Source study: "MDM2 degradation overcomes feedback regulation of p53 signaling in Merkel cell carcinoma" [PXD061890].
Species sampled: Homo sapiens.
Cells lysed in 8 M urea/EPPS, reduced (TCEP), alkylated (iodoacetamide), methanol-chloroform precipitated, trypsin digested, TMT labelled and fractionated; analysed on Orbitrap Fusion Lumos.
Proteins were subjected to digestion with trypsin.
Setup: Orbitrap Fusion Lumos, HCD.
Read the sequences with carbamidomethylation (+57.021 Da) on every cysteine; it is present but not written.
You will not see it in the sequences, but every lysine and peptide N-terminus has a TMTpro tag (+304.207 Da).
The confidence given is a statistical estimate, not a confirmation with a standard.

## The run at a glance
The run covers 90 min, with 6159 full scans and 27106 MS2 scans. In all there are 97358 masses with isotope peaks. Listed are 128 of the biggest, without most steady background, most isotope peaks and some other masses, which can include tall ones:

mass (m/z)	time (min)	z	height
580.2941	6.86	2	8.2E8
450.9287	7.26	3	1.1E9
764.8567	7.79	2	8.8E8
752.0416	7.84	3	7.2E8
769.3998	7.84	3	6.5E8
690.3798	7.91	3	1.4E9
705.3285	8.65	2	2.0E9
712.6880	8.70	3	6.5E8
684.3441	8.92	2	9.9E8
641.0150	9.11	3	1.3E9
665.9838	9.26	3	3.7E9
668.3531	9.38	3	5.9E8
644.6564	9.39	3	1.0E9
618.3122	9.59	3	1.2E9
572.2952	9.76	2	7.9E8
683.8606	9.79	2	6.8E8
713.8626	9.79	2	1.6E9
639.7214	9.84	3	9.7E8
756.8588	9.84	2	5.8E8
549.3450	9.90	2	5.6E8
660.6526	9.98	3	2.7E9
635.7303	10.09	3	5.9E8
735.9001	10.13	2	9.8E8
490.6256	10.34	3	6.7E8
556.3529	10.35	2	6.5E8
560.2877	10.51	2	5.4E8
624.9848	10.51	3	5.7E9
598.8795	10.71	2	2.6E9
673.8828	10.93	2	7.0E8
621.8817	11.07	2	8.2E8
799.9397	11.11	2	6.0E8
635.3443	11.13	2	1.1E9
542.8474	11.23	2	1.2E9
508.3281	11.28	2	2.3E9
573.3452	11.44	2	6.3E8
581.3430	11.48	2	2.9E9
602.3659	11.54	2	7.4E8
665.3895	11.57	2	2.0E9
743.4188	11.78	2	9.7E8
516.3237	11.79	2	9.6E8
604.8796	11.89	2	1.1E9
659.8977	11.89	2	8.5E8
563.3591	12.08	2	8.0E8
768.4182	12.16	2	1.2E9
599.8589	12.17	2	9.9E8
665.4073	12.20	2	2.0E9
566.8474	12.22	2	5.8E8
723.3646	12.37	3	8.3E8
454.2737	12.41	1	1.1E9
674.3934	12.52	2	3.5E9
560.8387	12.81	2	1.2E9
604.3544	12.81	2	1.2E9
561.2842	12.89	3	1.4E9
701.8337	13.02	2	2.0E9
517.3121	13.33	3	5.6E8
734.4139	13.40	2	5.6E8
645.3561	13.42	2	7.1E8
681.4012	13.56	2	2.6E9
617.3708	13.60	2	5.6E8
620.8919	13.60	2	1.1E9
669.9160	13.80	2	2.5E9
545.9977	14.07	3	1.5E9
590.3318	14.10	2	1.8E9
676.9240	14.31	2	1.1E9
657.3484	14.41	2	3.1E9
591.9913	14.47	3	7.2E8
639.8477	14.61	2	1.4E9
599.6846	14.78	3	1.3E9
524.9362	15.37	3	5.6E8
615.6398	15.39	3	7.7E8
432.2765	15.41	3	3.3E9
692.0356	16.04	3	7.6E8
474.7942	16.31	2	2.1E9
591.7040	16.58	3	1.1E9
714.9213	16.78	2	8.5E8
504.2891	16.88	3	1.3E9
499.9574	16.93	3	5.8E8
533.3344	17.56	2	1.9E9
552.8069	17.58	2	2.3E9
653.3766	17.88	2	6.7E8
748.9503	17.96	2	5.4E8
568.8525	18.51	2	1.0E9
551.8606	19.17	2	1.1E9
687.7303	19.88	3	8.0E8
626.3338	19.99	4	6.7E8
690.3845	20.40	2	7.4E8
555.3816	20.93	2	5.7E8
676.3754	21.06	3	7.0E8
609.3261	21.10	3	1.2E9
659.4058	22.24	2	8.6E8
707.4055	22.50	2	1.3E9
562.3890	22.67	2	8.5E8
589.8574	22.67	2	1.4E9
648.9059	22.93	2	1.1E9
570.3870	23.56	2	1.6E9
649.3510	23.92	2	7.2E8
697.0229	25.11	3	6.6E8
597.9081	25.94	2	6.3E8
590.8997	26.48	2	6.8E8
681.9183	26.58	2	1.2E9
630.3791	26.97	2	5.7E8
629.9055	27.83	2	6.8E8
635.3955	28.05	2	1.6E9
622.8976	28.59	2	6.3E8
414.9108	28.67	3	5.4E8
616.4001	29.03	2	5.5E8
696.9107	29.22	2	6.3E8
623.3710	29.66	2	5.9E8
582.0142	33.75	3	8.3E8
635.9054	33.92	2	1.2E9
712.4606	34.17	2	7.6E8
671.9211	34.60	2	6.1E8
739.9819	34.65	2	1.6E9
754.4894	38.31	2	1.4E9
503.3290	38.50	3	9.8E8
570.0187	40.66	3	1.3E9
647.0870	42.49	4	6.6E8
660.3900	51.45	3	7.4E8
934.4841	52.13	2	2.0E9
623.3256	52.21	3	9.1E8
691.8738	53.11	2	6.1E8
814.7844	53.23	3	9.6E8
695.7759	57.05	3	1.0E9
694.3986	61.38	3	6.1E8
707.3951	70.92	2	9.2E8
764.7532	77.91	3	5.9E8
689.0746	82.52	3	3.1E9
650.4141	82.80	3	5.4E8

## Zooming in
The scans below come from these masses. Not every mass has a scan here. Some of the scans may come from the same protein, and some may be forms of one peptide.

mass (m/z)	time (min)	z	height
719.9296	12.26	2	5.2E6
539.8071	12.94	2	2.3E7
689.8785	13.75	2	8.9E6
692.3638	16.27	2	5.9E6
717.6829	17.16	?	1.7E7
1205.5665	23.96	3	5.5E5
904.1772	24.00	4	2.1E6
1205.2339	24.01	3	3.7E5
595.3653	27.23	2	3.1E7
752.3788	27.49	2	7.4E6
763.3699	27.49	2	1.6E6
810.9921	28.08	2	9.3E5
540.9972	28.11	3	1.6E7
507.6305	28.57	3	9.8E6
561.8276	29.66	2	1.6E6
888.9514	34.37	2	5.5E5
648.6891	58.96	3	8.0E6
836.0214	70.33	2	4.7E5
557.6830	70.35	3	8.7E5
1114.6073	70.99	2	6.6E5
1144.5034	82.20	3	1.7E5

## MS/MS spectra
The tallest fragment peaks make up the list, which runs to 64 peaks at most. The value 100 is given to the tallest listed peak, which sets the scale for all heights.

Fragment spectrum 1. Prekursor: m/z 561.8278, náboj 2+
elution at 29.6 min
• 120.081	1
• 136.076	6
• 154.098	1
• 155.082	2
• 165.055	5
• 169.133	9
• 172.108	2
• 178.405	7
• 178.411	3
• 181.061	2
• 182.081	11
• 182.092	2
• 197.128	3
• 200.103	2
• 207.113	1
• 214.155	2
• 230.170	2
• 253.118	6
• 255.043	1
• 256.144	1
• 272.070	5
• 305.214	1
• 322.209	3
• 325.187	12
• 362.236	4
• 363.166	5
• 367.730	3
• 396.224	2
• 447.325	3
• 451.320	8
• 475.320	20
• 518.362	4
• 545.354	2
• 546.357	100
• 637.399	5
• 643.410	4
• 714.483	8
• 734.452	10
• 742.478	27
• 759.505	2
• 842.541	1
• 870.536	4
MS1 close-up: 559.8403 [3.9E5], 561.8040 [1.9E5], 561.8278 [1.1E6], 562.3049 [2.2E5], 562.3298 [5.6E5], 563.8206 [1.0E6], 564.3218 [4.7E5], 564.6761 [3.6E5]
Candidates:
1. GLAPVQAY (prob. 0.99)
Annotation:
ion	m/z
imm. Y	136.08
internal PV-28	169.13
internal QA-28	172.11
y1	182.08
internal PV	197.13
internal QA	200.10
y2	253.12
tag ion	305.21
internal PVQ	325.19
b1	362.24
y3-18	363.17
internal APVQ	396.22
a2	447.33
b2	475.32
a3	518.36
b3	546.36
b4	643.41
a5	714.48
b5	742.48
a6	842.54
b6	870.54

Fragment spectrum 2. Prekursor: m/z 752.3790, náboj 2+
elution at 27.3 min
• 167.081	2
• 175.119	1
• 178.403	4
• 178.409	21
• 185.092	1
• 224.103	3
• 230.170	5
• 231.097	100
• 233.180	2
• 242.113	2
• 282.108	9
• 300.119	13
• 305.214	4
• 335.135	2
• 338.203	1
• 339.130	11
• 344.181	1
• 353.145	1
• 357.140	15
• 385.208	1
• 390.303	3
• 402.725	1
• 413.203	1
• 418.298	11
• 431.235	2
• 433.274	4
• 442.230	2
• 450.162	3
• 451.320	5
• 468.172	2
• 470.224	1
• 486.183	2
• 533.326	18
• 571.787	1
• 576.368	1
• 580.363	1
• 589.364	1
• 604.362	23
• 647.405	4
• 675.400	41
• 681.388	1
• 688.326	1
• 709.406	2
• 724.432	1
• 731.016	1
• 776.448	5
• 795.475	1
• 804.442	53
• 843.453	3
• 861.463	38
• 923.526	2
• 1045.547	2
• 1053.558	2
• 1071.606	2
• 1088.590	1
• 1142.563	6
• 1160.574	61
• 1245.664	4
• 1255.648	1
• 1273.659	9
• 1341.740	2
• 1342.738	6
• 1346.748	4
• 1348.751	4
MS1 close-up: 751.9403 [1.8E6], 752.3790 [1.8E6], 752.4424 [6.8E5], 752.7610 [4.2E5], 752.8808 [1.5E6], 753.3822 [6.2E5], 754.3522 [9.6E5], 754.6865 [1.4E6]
Candidates:
1. IDAAEGPSDIPD (prob. 0.99)
Annotation:
ion	m/z
internal PS-18	167.08
internal PS	185.09
internal GPS-18	224.10
y2	231.10
internal GPS	242.11
internal PSD-18	282.11
internal PSD	300.12
tag ion	305.21
y3	344.18
internal GPSD	357.14
a1	390.30
internal PSDI	413.20
b1	418.30
b2	533.33
a3	576.37
b3	604.36
a4	647.41
b4	675.40
a5	776.45
b5	804.44
b6-18	843.45
b6	861.46
b8	1045.55
b9-18	1142.56
b9	1160.57
a10	1245.66
b10-18	1255.65
b10	1273.66

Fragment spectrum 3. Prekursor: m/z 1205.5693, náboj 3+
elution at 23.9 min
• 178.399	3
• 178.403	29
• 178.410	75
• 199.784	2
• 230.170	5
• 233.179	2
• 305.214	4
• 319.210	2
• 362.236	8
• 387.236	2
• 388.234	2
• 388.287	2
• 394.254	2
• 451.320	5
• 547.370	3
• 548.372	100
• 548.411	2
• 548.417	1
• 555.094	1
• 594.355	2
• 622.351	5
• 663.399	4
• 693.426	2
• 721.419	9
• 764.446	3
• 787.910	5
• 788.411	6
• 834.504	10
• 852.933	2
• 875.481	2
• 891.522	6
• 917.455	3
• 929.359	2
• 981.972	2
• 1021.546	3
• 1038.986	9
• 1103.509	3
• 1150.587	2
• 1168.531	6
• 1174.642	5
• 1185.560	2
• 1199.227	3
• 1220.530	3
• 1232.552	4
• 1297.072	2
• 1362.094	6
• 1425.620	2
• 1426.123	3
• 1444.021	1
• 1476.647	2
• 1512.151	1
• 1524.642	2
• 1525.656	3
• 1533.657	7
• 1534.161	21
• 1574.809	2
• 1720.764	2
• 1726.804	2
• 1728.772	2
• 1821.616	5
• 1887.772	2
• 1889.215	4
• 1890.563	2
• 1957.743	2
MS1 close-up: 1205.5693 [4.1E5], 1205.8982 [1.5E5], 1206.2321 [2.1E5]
Candidates:
1. GPYVLGPADREDEEEDEEEEEQTDPK picked at isotope +1 (prob. 0.99)
Annotation:
ion	m/z
tag ion	305.21
b1	362.24
y1	451.32
y2	548.37
a3	594.36
b3	622.35
y3	663.40
a4	693.43
b4	721.42
y4	764.45
b12^2	787.91
b12^2+i	788.41
b5	834.50
y5-17	875.48
b6	891.52
y6	1021.55
b16^2	1038.99
b17^2	1103.51
y7	1150.59
b9	1174.64
parent-18^3	1199.23
y17^2	1220.53
b19^2	1232.55
b20^2	1297.07
y20^2	1362.09
b22^2	1425.62
b22^2+i	1426.12
b24-18^2	1524.64
b24^2	1533.66
b24^2+i	1534.16
b12	1574.81

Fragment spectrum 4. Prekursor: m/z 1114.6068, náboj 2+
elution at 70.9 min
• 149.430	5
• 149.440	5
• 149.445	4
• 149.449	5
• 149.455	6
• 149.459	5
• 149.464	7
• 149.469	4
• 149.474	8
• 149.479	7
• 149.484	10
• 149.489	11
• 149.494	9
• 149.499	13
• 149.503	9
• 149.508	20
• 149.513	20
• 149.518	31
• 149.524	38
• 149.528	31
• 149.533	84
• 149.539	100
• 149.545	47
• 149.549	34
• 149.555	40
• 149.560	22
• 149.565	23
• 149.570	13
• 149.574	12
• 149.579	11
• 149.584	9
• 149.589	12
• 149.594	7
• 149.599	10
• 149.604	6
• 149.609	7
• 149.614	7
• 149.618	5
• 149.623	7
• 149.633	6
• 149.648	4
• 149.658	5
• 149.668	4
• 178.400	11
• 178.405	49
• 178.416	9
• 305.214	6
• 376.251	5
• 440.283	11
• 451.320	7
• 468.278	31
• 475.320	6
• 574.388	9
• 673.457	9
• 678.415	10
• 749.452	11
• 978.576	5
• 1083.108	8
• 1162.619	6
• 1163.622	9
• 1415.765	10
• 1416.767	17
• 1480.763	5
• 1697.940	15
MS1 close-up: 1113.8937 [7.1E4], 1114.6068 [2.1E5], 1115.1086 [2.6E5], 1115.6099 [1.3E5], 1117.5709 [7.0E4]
Candidates:
1. YPLAPGVPLPSPQDLM[+15.9949]GR (prob. 0.60)
Annotation:
ion	m/z
tag ion	305.21
a1	440.28
b1	468.28
b3	678.42
b4	749.45
y11-64	1162.62
y11-64+i	1163.62
y14-64	1415.77

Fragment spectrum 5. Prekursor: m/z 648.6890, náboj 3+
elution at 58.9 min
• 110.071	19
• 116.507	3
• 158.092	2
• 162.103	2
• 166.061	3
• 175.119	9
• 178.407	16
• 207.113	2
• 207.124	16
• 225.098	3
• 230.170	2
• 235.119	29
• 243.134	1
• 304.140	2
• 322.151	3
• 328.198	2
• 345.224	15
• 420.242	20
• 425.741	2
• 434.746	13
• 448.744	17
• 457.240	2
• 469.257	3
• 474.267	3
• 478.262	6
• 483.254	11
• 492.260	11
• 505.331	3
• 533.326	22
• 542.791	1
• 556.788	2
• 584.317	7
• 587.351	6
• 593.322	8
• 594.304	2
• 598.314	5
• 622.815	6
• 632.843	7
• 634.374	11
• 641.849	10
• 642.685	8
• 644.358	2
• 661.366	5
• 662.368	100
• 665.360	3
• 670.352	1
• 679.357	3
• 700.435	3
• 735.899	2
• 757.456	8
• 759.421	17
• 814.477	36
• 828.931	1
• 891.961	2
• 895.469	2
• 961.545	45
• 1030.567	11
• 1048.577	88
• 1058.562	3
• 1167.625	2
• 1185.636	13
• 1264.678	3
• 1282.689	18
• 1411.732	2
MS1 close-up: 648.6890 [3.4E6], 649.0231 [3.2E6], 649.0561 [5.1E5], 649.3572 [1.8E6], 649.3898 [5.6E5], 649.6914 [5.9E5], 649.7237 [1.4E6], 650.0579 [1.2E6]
Candidates:
1. DLEPHSFGGLLEGIR (prob. 0.99)
Annotation:
ion	m/z
imm. H	110.07
y1-17	158.09
y1	175.12
internal PH-28	207.12
internal HS	225.10
internal PH	235.12
internal LE	243.13
internal PHS-18	304.14
internal PHS	322.15
y3-17	328.20
y3	345.22
b1	420.24
b5^2	448.74
y4-17	457.24
y4	474.27
b6-18^2	483.25
b6^2	492.26
a2	505.33
b2	533.33
b7-18^2	556.79
y11-18^2	584.32
y5	587.35
y11^2	593.32
b8^2	594.30
b9^2	622.82
y12-18^2	632.84
a3	634.37
y12^2	641.85
parent-18^3	642.69
b3-18	644.36
b3	662.37
b10-18^2	670.35
b10^2	679.36
y6	700.44
b11^2	735.90
y7	757.46
b4	759.42
y8	814.48
b13^2	828.93
y9	961.55
y10-18	1030.57
y10	1048.58
y11-18	1167.63
y11	1185.64
y12-18	1264.68
y12	1282.69
y13	1411.73

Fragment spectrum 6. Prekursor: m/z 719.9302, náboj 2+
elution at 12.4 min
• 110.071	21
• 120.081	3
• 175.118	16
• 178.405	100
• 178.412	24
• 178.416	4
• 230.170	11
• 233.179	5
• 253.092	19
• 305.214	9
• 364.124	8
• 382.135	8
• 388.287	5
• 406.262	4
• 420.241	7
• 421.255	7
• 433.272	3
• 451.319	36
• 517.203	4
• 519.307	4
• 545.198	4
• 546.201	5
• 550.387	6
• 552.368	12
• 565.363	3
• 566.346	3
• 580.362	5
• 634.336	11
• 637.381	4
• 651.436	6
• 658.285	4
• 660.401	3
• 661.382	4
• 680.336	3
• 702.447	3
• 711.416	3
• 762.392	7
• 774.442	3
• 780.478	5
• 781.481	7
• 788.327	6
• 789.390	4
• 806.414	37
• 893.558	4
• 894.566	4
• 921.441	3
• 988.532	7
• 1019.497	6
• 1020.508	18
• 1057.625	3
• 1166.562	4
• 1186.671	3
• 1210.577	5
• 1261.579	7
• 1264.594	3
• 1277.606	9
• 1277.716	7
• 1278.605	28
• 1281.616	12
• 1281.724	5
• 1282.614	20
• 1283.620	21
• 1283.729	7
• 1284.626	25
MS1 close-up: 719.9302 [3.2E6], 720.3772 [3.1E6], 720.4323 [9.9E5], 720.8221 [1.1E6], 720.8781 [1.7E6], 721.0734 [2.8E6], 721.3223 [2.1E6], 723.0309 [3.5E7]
Candidates:
1. QNLNVDK (prob. 0.90)
Annotation:
ion	m/z
tag ion	305.21
b1	433.27
y1	451.32
y2	566.35
b3	660.40
parent-17^2	711.42
b4	774.44
b6	988.53

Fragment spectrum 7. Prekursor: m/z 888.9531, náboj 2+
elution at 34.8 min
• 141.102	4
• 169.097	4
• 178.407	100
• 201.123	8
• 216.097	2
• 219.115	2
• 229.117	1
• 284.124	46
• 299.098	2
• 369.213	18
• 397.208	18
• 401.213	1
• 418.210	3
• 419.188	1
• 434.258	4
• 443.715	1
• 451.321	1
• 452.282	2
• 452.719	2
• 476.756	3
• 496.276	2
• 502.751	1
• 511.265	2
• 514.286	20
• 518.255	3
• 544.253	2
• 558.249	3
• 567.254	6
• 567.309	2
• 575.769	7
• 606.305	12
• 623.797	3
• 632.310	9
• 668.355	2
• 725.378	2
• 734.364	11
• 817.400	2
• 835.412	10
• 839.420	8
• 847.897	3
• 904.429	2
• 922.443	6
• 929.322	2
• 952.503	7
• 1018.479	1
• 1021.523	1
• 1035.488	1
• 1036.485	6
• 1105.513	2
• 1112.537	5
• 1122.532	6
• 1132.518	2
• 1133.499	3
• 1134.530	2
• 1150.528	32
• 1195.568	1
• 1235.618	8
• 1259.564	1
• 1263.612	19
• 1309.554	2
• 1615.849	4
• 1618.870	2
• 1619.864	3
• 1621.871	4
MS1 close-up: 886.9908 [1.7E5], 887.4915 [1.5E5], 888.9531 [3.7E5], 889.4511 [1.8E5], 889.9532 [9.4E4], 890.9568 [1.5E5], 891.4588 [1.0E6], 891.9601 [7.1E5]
Candidates:
1. EGDQTSNNIPADIV (prob. 0.99)
Annotation:
ion	m/z
internal PAD	284.12
internal IPAD	397.21
b1	434.26
y5-18	496.28
y5	514.29
b3	606.31
b4	734.36
b5-18	817.40
b5	835.41
b6-18	904.43
b6	922.44
b7-18	1018.48
b7	1036.49
a8	1122.53
b8-18	1132.52
b8-17	1133.50
b8	1150.53
a9	1235.62
b9	1263.61

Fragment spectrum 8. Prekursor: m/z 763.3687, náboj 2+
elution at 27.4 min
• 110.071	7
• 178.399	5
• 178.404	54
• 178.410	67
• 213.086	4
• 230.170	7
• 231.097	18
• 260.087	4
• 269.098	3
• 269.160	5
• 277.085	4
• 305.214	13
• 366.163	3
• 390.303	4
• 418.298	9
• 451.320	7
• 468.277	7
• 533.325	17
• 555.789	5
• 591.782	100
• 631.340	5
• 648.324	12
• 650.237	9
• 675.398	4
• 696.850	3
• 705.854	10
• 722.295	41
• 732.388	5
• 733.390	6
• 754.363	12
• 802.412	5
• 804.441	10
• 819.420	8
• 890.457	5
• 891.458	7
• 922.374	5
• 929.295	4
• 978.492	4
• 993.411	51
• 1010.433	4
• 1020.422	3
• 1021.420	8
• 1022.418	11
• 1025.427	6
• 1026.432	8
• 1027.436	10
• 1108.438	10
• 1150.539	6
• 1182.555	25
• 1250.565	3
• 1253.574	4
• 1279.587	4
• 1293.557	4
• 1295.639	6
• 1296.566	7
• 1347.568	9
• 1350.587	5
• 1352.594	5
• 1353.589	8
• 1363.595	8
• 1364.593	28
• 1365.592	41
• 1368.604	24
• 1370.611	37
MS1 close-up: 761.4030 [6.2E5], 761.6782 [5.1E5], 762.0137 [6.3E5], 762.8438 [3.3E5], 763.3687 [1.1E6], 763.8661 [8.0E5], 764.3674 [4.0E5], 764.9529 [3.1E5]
Compared with scan 2, the neutral mass is about 21.98 Da heavier. Recurring here: scan 2's b1, b2, b4, b5 and y2. Moved by the same mass: scan 2's b9 to 1182.56, b10 to 1295.64.
Candidates:
1. IDAAEGPSDIPD plus a sodium ion in place of a proton (+21.982 Da), site not determined (prob. 0.90)
Annotation:
ion	m/z
y2-18	213.09
y2	231.10
tag ion	305.21
a1	390.30
b1	418.30
b2	533.33
b4	675.40
y7	722.30
parent-18^2	754.36
b5	804.44
y9	922.37
y10	993.41
y11	1108.44
b9	1182.56
b10	1295.64

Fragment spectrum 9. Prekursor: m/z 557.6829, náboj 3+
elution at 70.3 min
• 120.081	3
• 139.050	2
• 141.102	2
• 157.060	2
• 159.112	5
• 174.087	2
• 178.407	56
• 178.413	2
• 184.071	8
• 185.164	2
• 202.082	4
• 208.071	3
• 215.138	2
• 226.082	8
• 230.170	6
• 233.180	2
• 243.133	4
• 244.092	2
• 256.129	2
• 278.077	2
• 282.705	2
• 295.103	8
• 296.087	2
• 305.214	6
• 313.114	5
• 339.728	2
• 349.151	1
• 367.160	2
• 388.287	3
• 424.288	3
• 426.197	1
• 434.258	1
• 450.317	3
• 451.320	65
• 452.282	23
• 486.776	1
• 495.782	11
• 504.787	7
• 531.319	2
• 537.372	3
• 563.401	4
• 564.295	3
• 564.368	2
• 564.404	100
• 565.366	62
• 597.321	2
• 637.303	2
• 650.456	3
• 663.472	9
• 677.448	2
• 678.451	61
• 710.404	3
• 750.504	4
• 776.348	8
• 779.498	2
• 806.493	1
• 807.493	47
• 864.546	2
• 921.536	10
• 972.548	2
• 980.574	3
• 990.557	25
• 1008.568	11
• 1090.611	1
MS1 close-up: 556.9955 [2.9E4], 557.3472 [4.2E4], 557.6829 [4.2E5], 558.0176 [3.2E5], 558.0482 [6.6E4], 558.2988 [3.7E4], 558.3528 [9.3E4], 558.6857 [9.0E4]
Candidates:
1. FLLENSVLK (prob. 0.99)
Annotation:
ion	m/z
imm. F	120.08
internal NS-28	174.09
internal NS-18	184.07
internal NS	202.08
internal LE-28	215.14
internal EN-18	226.08
internal LE	243.13
internal EN	244.09
y2^2	282.71
tag ion	305.21
a1	424.29
y1	451.32
b1	452.28
a2	537.37
y2	564.40
b2	565.37
a3	650.46
y3	663.47
b3	678.45
y4	750.50
a4	779.50
b4	807.49
y5	864.55
b5	921.54
a6	980.57
b6-18	990.56
b6	1008.57
b7-17	1090.61

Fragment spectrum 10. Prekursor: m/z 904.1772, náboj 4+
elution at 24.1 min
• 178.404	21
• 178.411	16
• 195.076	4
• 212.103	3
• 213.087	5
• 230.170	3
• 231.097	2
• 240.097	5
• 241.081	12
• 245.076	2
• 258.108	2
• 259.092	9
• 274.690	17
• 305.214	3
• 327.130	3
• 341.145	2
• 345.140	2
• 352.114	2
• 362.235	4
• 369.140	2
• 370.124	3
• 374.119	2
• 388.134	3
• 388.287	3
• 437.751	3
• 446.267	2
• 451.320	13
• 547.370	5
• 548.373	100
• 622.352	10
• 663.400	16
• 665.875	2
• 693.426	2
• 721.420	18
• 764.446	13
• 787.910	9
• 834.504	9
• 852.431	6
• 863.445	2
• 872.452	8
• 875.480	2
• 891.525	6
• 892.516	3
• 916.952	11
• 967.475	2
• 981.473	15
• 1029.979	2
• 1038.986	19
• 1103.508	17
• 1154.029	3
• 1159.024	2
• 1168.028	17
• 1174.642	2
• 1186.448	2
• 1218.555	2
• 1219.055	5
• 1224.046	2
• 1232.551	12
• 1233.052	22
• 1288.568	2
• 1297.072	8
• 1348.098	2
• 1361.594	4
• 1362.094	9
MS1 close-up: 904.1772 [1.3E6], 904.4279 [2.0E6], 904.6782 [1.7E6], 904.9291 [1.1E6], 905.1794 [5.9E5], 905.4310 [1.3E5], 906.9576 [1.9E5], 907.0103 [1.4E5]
Candidates:
1. GPYVLGPADREDEEEDEEEEEQTDPK (prob. 0.99)
Annotation:
ion	m/z
internal DP	213.09
internal EE-28	231.10
internal EQ-18	240.10
internal EE-18	241.08
internal ED	245.08
internal EQ	258.11
internal EE	259.09
y2^2	274.69
tag ion	305.21
internal QTD-18	327.13
internal GPAD	341.15
internal QTD	345.14
b1	362.24
internal EEE-18	370.12
internal EDE	374.12
internal EEE	388.13
y5-18^2	437.75
y1	451.32
y2	548.37
b3	622.35
y3	663.40
b10^2	665.88
a4	693.43
b4	721.42
y4	764.45
b12^2	787.91
b5	834.50
b13^2	852.43
y5-17	875.48
b6	891.53
b14^2	916.95
b15^2	981.47
b16-18^2	1029.98
b16^2	1038.99
b17^2	1103.51
b18-18^2	1159.02
b18^2	1168.03
b9	1174.64
b19-17^2	1224.05
b19^2	1232.55
b19^2+i	1233.05
b20-17^2	1288.57
b20^2	1297.07
b21^2	1361.59
y20^2	1362.09

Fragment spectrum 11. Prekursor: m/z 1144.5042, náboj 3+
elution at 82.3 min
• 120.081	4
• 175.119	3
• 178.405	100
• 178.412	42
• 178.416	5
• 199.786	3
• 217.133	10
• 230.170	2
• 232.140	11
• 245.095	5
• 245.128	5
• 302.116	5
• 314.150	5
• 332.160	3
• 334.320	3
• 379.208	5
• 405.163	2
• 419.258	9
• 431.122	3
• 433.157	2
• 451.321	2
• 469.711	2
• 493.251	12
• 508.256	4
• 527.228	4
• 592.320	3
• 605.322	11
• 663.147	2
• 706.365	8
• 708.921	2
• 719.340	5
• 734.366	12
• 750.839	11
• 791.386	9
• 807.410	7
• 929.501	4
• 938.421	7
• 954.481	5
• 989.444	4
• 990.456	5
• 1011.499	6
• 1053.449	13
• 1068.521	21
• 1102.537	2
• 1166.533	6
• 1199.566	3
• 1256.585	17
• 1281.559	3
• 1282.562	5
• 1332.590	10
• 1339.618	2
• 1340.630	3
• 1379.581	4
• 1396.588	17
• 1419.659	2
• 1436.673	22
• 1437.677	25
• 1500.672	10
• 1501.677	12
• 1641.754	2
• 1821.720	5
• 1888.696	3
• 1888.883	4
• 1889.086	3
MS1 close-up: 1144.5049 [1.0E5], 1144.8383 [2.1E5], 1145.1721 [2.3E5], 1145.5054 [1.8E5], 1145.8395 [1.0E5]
Candidates:
1. NGEEGM[+15.9949]DIDDPFSGFPM[+15.9949]GMGGFTNVNFGR (prob. 0.99)
Annotation:
ion	m/z
imm. F	120.08
y1	175.12
y2	232.14
internal PM[+15.9949]G	302.12
internal PFS-18	314.15
internal PFS	332.16
y3	379.21
b1	419.26
internal PM[+15.9949]GM	433.16
y4	493.25
y5	592.32
b3	605.32
y6	706.37
b4	734.37
y14^2	750.84
b5	791.39
y7	807.41
b6	938.42
y8	954.48
b7-64	989.44
b7-64+i	990.46
y9	1011.50
b7	1053.45
y10	1068.52
b8-64	1102.54
b8	1166.53
y11	1199.57
y12	1256.59
b9	1281.56
b10-64	1332.59
y13-64	1339.62
y13-64+i	1340.63
b10	1396.59
y14-64	1436.67
y14-64+i	1437.68
y14	1500.67
y14+i	1501.68

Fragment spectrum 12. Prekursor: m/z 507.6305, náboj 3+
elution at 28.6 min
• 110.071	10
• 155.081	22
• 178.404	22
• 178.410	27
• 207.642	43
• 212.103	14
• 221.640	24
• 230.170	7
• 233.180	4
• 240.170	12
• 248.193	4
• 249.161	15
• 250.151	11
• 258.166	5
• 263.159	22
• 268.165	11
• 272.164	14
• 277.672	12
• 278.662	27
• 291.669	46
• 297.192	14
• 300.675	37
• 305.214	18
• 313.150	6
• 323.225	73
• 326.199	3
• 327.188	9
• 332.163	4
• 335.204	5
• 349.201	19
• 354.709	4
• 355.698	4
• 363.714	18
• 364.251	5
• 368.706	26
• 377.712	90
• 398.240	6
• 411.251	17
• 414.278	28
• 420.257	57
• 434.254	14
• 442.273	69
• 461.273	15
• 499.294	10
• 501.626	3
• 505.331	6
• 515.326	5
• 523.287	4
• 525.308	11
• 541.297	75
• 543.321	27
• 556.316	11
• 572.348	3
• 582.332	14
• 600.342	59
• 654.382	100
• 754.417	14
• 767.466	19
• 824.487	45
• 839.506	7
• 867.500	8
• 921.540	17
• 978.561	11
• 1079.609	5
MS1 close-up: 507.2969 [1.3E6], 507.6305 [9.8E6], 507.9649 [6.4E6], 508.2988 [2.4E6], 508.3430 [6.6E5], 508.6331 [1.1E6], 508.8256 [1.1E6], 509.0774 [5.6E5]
Candidates: unknown

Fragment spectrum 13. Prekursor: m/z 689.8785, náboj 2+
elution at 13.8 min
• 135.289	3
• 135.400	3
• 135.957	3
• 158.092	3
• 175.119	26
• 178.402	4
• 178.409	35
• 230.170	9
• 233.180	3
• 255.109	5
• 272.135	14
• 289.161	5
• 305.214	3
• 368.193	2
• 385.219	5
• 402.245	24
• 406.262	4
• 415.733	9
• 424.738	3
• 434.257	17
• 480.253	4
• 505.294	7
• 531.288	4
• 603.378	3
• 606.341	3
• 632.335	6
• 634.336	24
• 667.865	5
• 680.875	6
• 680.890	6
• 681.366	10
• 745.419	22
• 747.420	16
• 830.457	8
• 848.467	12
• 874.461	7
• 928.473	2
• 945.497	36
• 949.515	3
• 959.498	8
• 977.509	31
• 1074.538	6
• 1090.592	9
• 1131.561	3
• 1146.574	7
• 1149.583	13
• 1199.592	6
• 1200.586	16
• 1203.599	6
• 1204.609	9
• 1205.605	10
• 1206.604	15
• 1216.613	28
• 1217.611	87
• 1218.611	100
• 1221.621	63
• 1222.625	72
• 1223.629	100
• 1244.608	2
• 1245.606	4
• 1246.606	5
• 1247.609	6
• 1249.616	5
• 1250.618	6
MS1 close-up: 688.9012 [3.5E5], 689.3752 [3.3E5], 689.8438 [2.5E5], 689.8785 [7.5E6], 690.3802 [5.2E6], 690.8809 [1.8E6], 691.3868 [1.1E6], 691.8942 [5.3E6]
Candidates:
1. EAELTEINR (prob. 0.99)
Annotation:
ion	m/z
y1-17	158.09
y1	175.12
y2-17	272.14
y2	289.16
tag ion	305.21
y3-17	385.22
y3	402.25
a1	406.26
b1	434.26
b2	505.29
y4	531.29
a3	606.34
y5	632.34
b3	634.34
parent-18^2	680.88
parent-17^2	681.37
y6	745.42
b4	747.42
b5-18	830.46
b5	848.47
y7	874.46
y8-17	928.47
y8	945.50
a6	949.52
b6-18	959.50
b6	977.51
b7	1090.59

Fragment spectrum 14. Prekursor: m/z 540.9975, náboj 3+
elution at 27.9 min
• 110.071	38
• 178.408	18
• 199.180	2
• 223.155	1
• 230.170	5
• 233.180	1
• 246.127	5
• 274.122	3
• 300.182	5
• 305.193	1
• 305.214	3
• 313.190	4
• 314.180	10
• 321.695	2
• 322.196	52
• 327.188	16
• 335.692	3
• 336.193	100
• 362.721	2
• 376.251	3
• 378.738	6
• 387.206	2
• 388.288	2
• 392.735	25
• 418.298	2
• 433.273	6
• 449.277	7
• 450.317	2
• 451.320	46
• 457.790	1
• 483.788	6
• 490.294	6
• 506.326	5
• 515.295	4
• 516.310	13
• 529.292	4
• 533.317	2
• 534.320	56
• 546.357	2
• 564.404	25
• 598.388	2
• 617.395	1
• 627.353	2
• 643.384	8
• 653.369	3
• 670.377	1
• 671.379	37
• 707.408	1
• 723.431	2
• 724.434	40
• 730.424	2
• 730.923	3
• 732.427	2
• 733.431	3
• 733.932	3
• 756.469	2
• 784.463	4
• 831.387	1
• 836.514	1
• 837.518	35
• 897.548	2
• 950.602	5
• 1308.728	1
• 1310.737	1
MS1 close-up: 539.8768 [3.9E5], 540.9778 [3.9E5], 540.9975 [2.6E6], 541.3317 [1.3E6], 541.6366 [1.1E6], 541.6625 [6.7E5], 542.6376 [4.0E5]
Candidates:
1. AGTHILCIK (prob. 0.99)
Annotation:
ion	m/z
imm. H	110.07
internal LC-28	246.13
internal LC	274.12
tag ion	305.21
b4-18^2	327.19
b4^2	336.19
y3^2	362.72
b1	376.25
internal ILC	387.21
b5^2	392.74
b2	433.27
b6^2	449.28
y1	451.32
a3	506.33
b3-18	516.31
b7^2	529.29
b3	534.32
y2	564.40
a4	643.38
b4-18	653.37
b4	671.38
y3-17	707.41
y3	724.43
a5	756.47
b5	784.46
y4	837.52
b6	897.55
y5	950.60

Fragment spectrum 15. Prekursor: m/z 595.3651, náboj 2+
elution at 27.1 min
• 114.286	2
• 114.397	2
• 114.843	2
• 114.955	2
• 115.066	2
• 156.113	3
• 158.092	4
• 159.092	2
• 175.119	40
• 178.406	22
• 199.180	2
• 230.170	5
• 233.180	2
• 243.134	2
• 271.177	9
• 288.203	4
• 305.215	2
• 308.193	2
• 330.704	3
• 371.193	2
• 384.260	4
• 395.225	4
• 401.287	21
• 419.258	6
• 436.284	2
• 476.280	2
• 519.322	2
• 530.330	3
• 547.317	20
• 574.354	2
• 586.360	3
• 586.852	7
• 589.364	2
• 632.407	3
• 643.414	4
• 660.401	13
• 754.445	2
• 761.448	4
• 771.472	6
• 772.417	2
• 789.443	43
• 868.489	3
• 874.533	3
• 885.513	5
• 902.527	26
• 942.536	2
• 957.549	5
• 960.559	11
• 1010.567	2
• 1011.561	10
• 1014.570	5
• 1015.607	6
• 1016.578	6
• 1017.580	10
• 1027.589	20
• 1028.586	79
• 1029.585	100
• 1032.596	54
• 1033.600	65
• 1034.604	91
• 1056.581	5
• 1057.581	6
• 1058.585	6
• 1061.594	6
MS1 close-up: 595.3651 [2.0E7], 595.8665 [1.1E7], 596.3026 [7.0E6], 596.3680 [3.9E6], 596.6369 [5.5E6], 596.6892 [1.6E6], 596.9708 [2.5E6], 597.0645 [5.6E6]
Candidates:
1. NQLELLR (prob. 0.99)
Annotation:
ion	m/z
y1-17	158.09
y1	175.12
y2-17	271.18
y2	288.20
tag ion	305.22
internal QLE	371.19
y3-17	384.26
y3	401.29
b1	419.26
a2	519.32
y4	530.33
b2	547.32
parent-18^2	586.36
parent-17^2	586.85
a3	632.41
y5	643.41
b3	660.40
y6-17	754.45
a4	761.45
y6	771.47
b4-17	772.42
b4	789.44
a5	874.53
b5	902.53
b6	1015.61

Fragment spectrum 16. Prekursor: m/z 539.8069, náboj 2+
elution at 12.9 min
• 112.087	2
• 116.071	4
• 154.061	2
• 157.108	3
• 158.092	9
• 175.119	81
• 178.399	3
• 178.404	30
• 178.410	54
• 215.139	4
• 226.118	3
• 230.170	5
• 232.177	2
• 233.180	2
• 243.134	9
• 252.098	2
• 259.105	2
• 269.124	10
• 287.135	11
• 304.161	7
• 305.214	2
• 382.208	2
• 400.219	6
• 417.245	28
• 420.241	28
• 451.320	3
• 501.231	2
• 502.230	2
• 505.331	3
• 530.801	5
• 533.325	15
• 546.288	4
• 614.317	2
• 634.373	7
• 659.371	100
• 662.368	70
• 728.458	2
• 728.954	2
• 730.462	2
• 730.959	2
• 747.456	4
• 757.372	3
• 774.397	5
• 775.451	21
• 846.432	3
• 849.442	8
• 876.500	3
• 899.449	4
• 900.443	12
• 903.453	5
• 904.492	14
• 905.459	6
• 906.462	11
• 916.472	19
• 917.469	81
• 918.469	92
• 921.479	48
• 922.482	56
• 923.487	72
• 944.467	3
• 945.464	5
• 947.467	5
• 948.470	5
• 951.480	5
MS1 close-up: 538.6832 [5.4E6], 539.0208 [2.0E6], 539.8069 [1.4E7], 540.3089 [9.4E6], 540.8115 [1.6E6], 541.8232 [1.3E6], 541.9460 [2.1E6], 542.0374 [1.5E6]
Candidates: no peptide assigned

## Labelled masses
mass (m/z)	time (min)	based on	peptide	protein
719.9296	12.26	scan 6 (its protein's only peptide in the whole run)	QNLNVDK	HMMR (rests on one peptide)
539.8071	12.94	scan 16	unknown	-
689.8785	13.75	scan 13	EAELTEINR	PLCB3
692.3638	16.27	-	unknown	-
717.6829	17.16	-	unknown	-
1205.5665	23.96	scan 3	GPYVLGPADREDEEEDEEEEEQTDPK picked at isotope +1	PLCB3
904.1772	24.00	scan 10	GPYVLGPADREDEEEDEEEEEQTDPK	PLCB3
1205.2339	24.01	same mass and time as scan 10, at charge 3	GPYVLGPADREDEEEDEEEEEQTDPK	PLCB3
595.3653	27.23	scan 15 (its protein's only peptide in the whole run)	NQLELLR	RRS1 (or a close relative) (rests on one peptide)
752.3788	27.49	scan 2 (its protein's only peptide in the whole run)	IDAAEGPSDIPD	CDKN2A (rests on one peptide)
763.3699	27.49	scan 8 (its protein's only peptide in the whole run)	IDAAEGPSDIPD and a sodium ion in place of a proton (+21.982 Da), position not fixed by the fragments	CDKN2A (rests on one peptide)
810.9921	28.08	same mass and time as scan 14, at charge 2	AGTHILCIK	PC
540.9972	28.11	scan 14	AGTHILCIK	PC
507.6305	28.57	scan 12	unknown	-
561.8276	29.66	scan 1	GLAPVQAY	PC
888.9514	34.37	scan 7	EGDQTSNNIPADIV	DNAJB1
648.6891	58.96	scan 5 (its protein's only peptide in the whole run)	DLEPHSFGGLLEGIR	TSC22D4 (rests on one peptide)
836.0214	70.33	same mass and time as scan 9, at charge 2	FLLENSVLK	RABGGTA
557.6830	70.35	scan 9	FLLENSVLK	RABGGTA
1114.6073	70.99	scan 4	YPLAPGVPLPSPQDLM[+15.9949]GR (uncertain)	PLCB3, if the peptide is right
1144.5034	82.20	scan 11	NGEEGM[+15.9949]DIDDPFSGFPM[+15.9949]GMGGFTNVNFGR	DNAJB1

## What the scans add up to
- Scans 1 and 14: 2 peptides of Pyruvate carboxylase, mitochondrial (PC, P11498). These scans cover residues 89-96 and 733-741 of its 1178 residues.
- Scans 3, 10 and 13: 2 peptides of 1-phosphatidylinositol 4,5-bisphosphate phosphodiesterase beta-3 (PLCB3, Q01970). These scans cover residues 546-571 and 1118-1126 of its 1234 residues. Scan 4 may belong here too.
- Scans 7 and 11: 2 peptides of DnaJ homolog subfamily B member 1 (DNAJB1, P25685). These scans cover residues 120-148 and 223-236 of its 340 residues.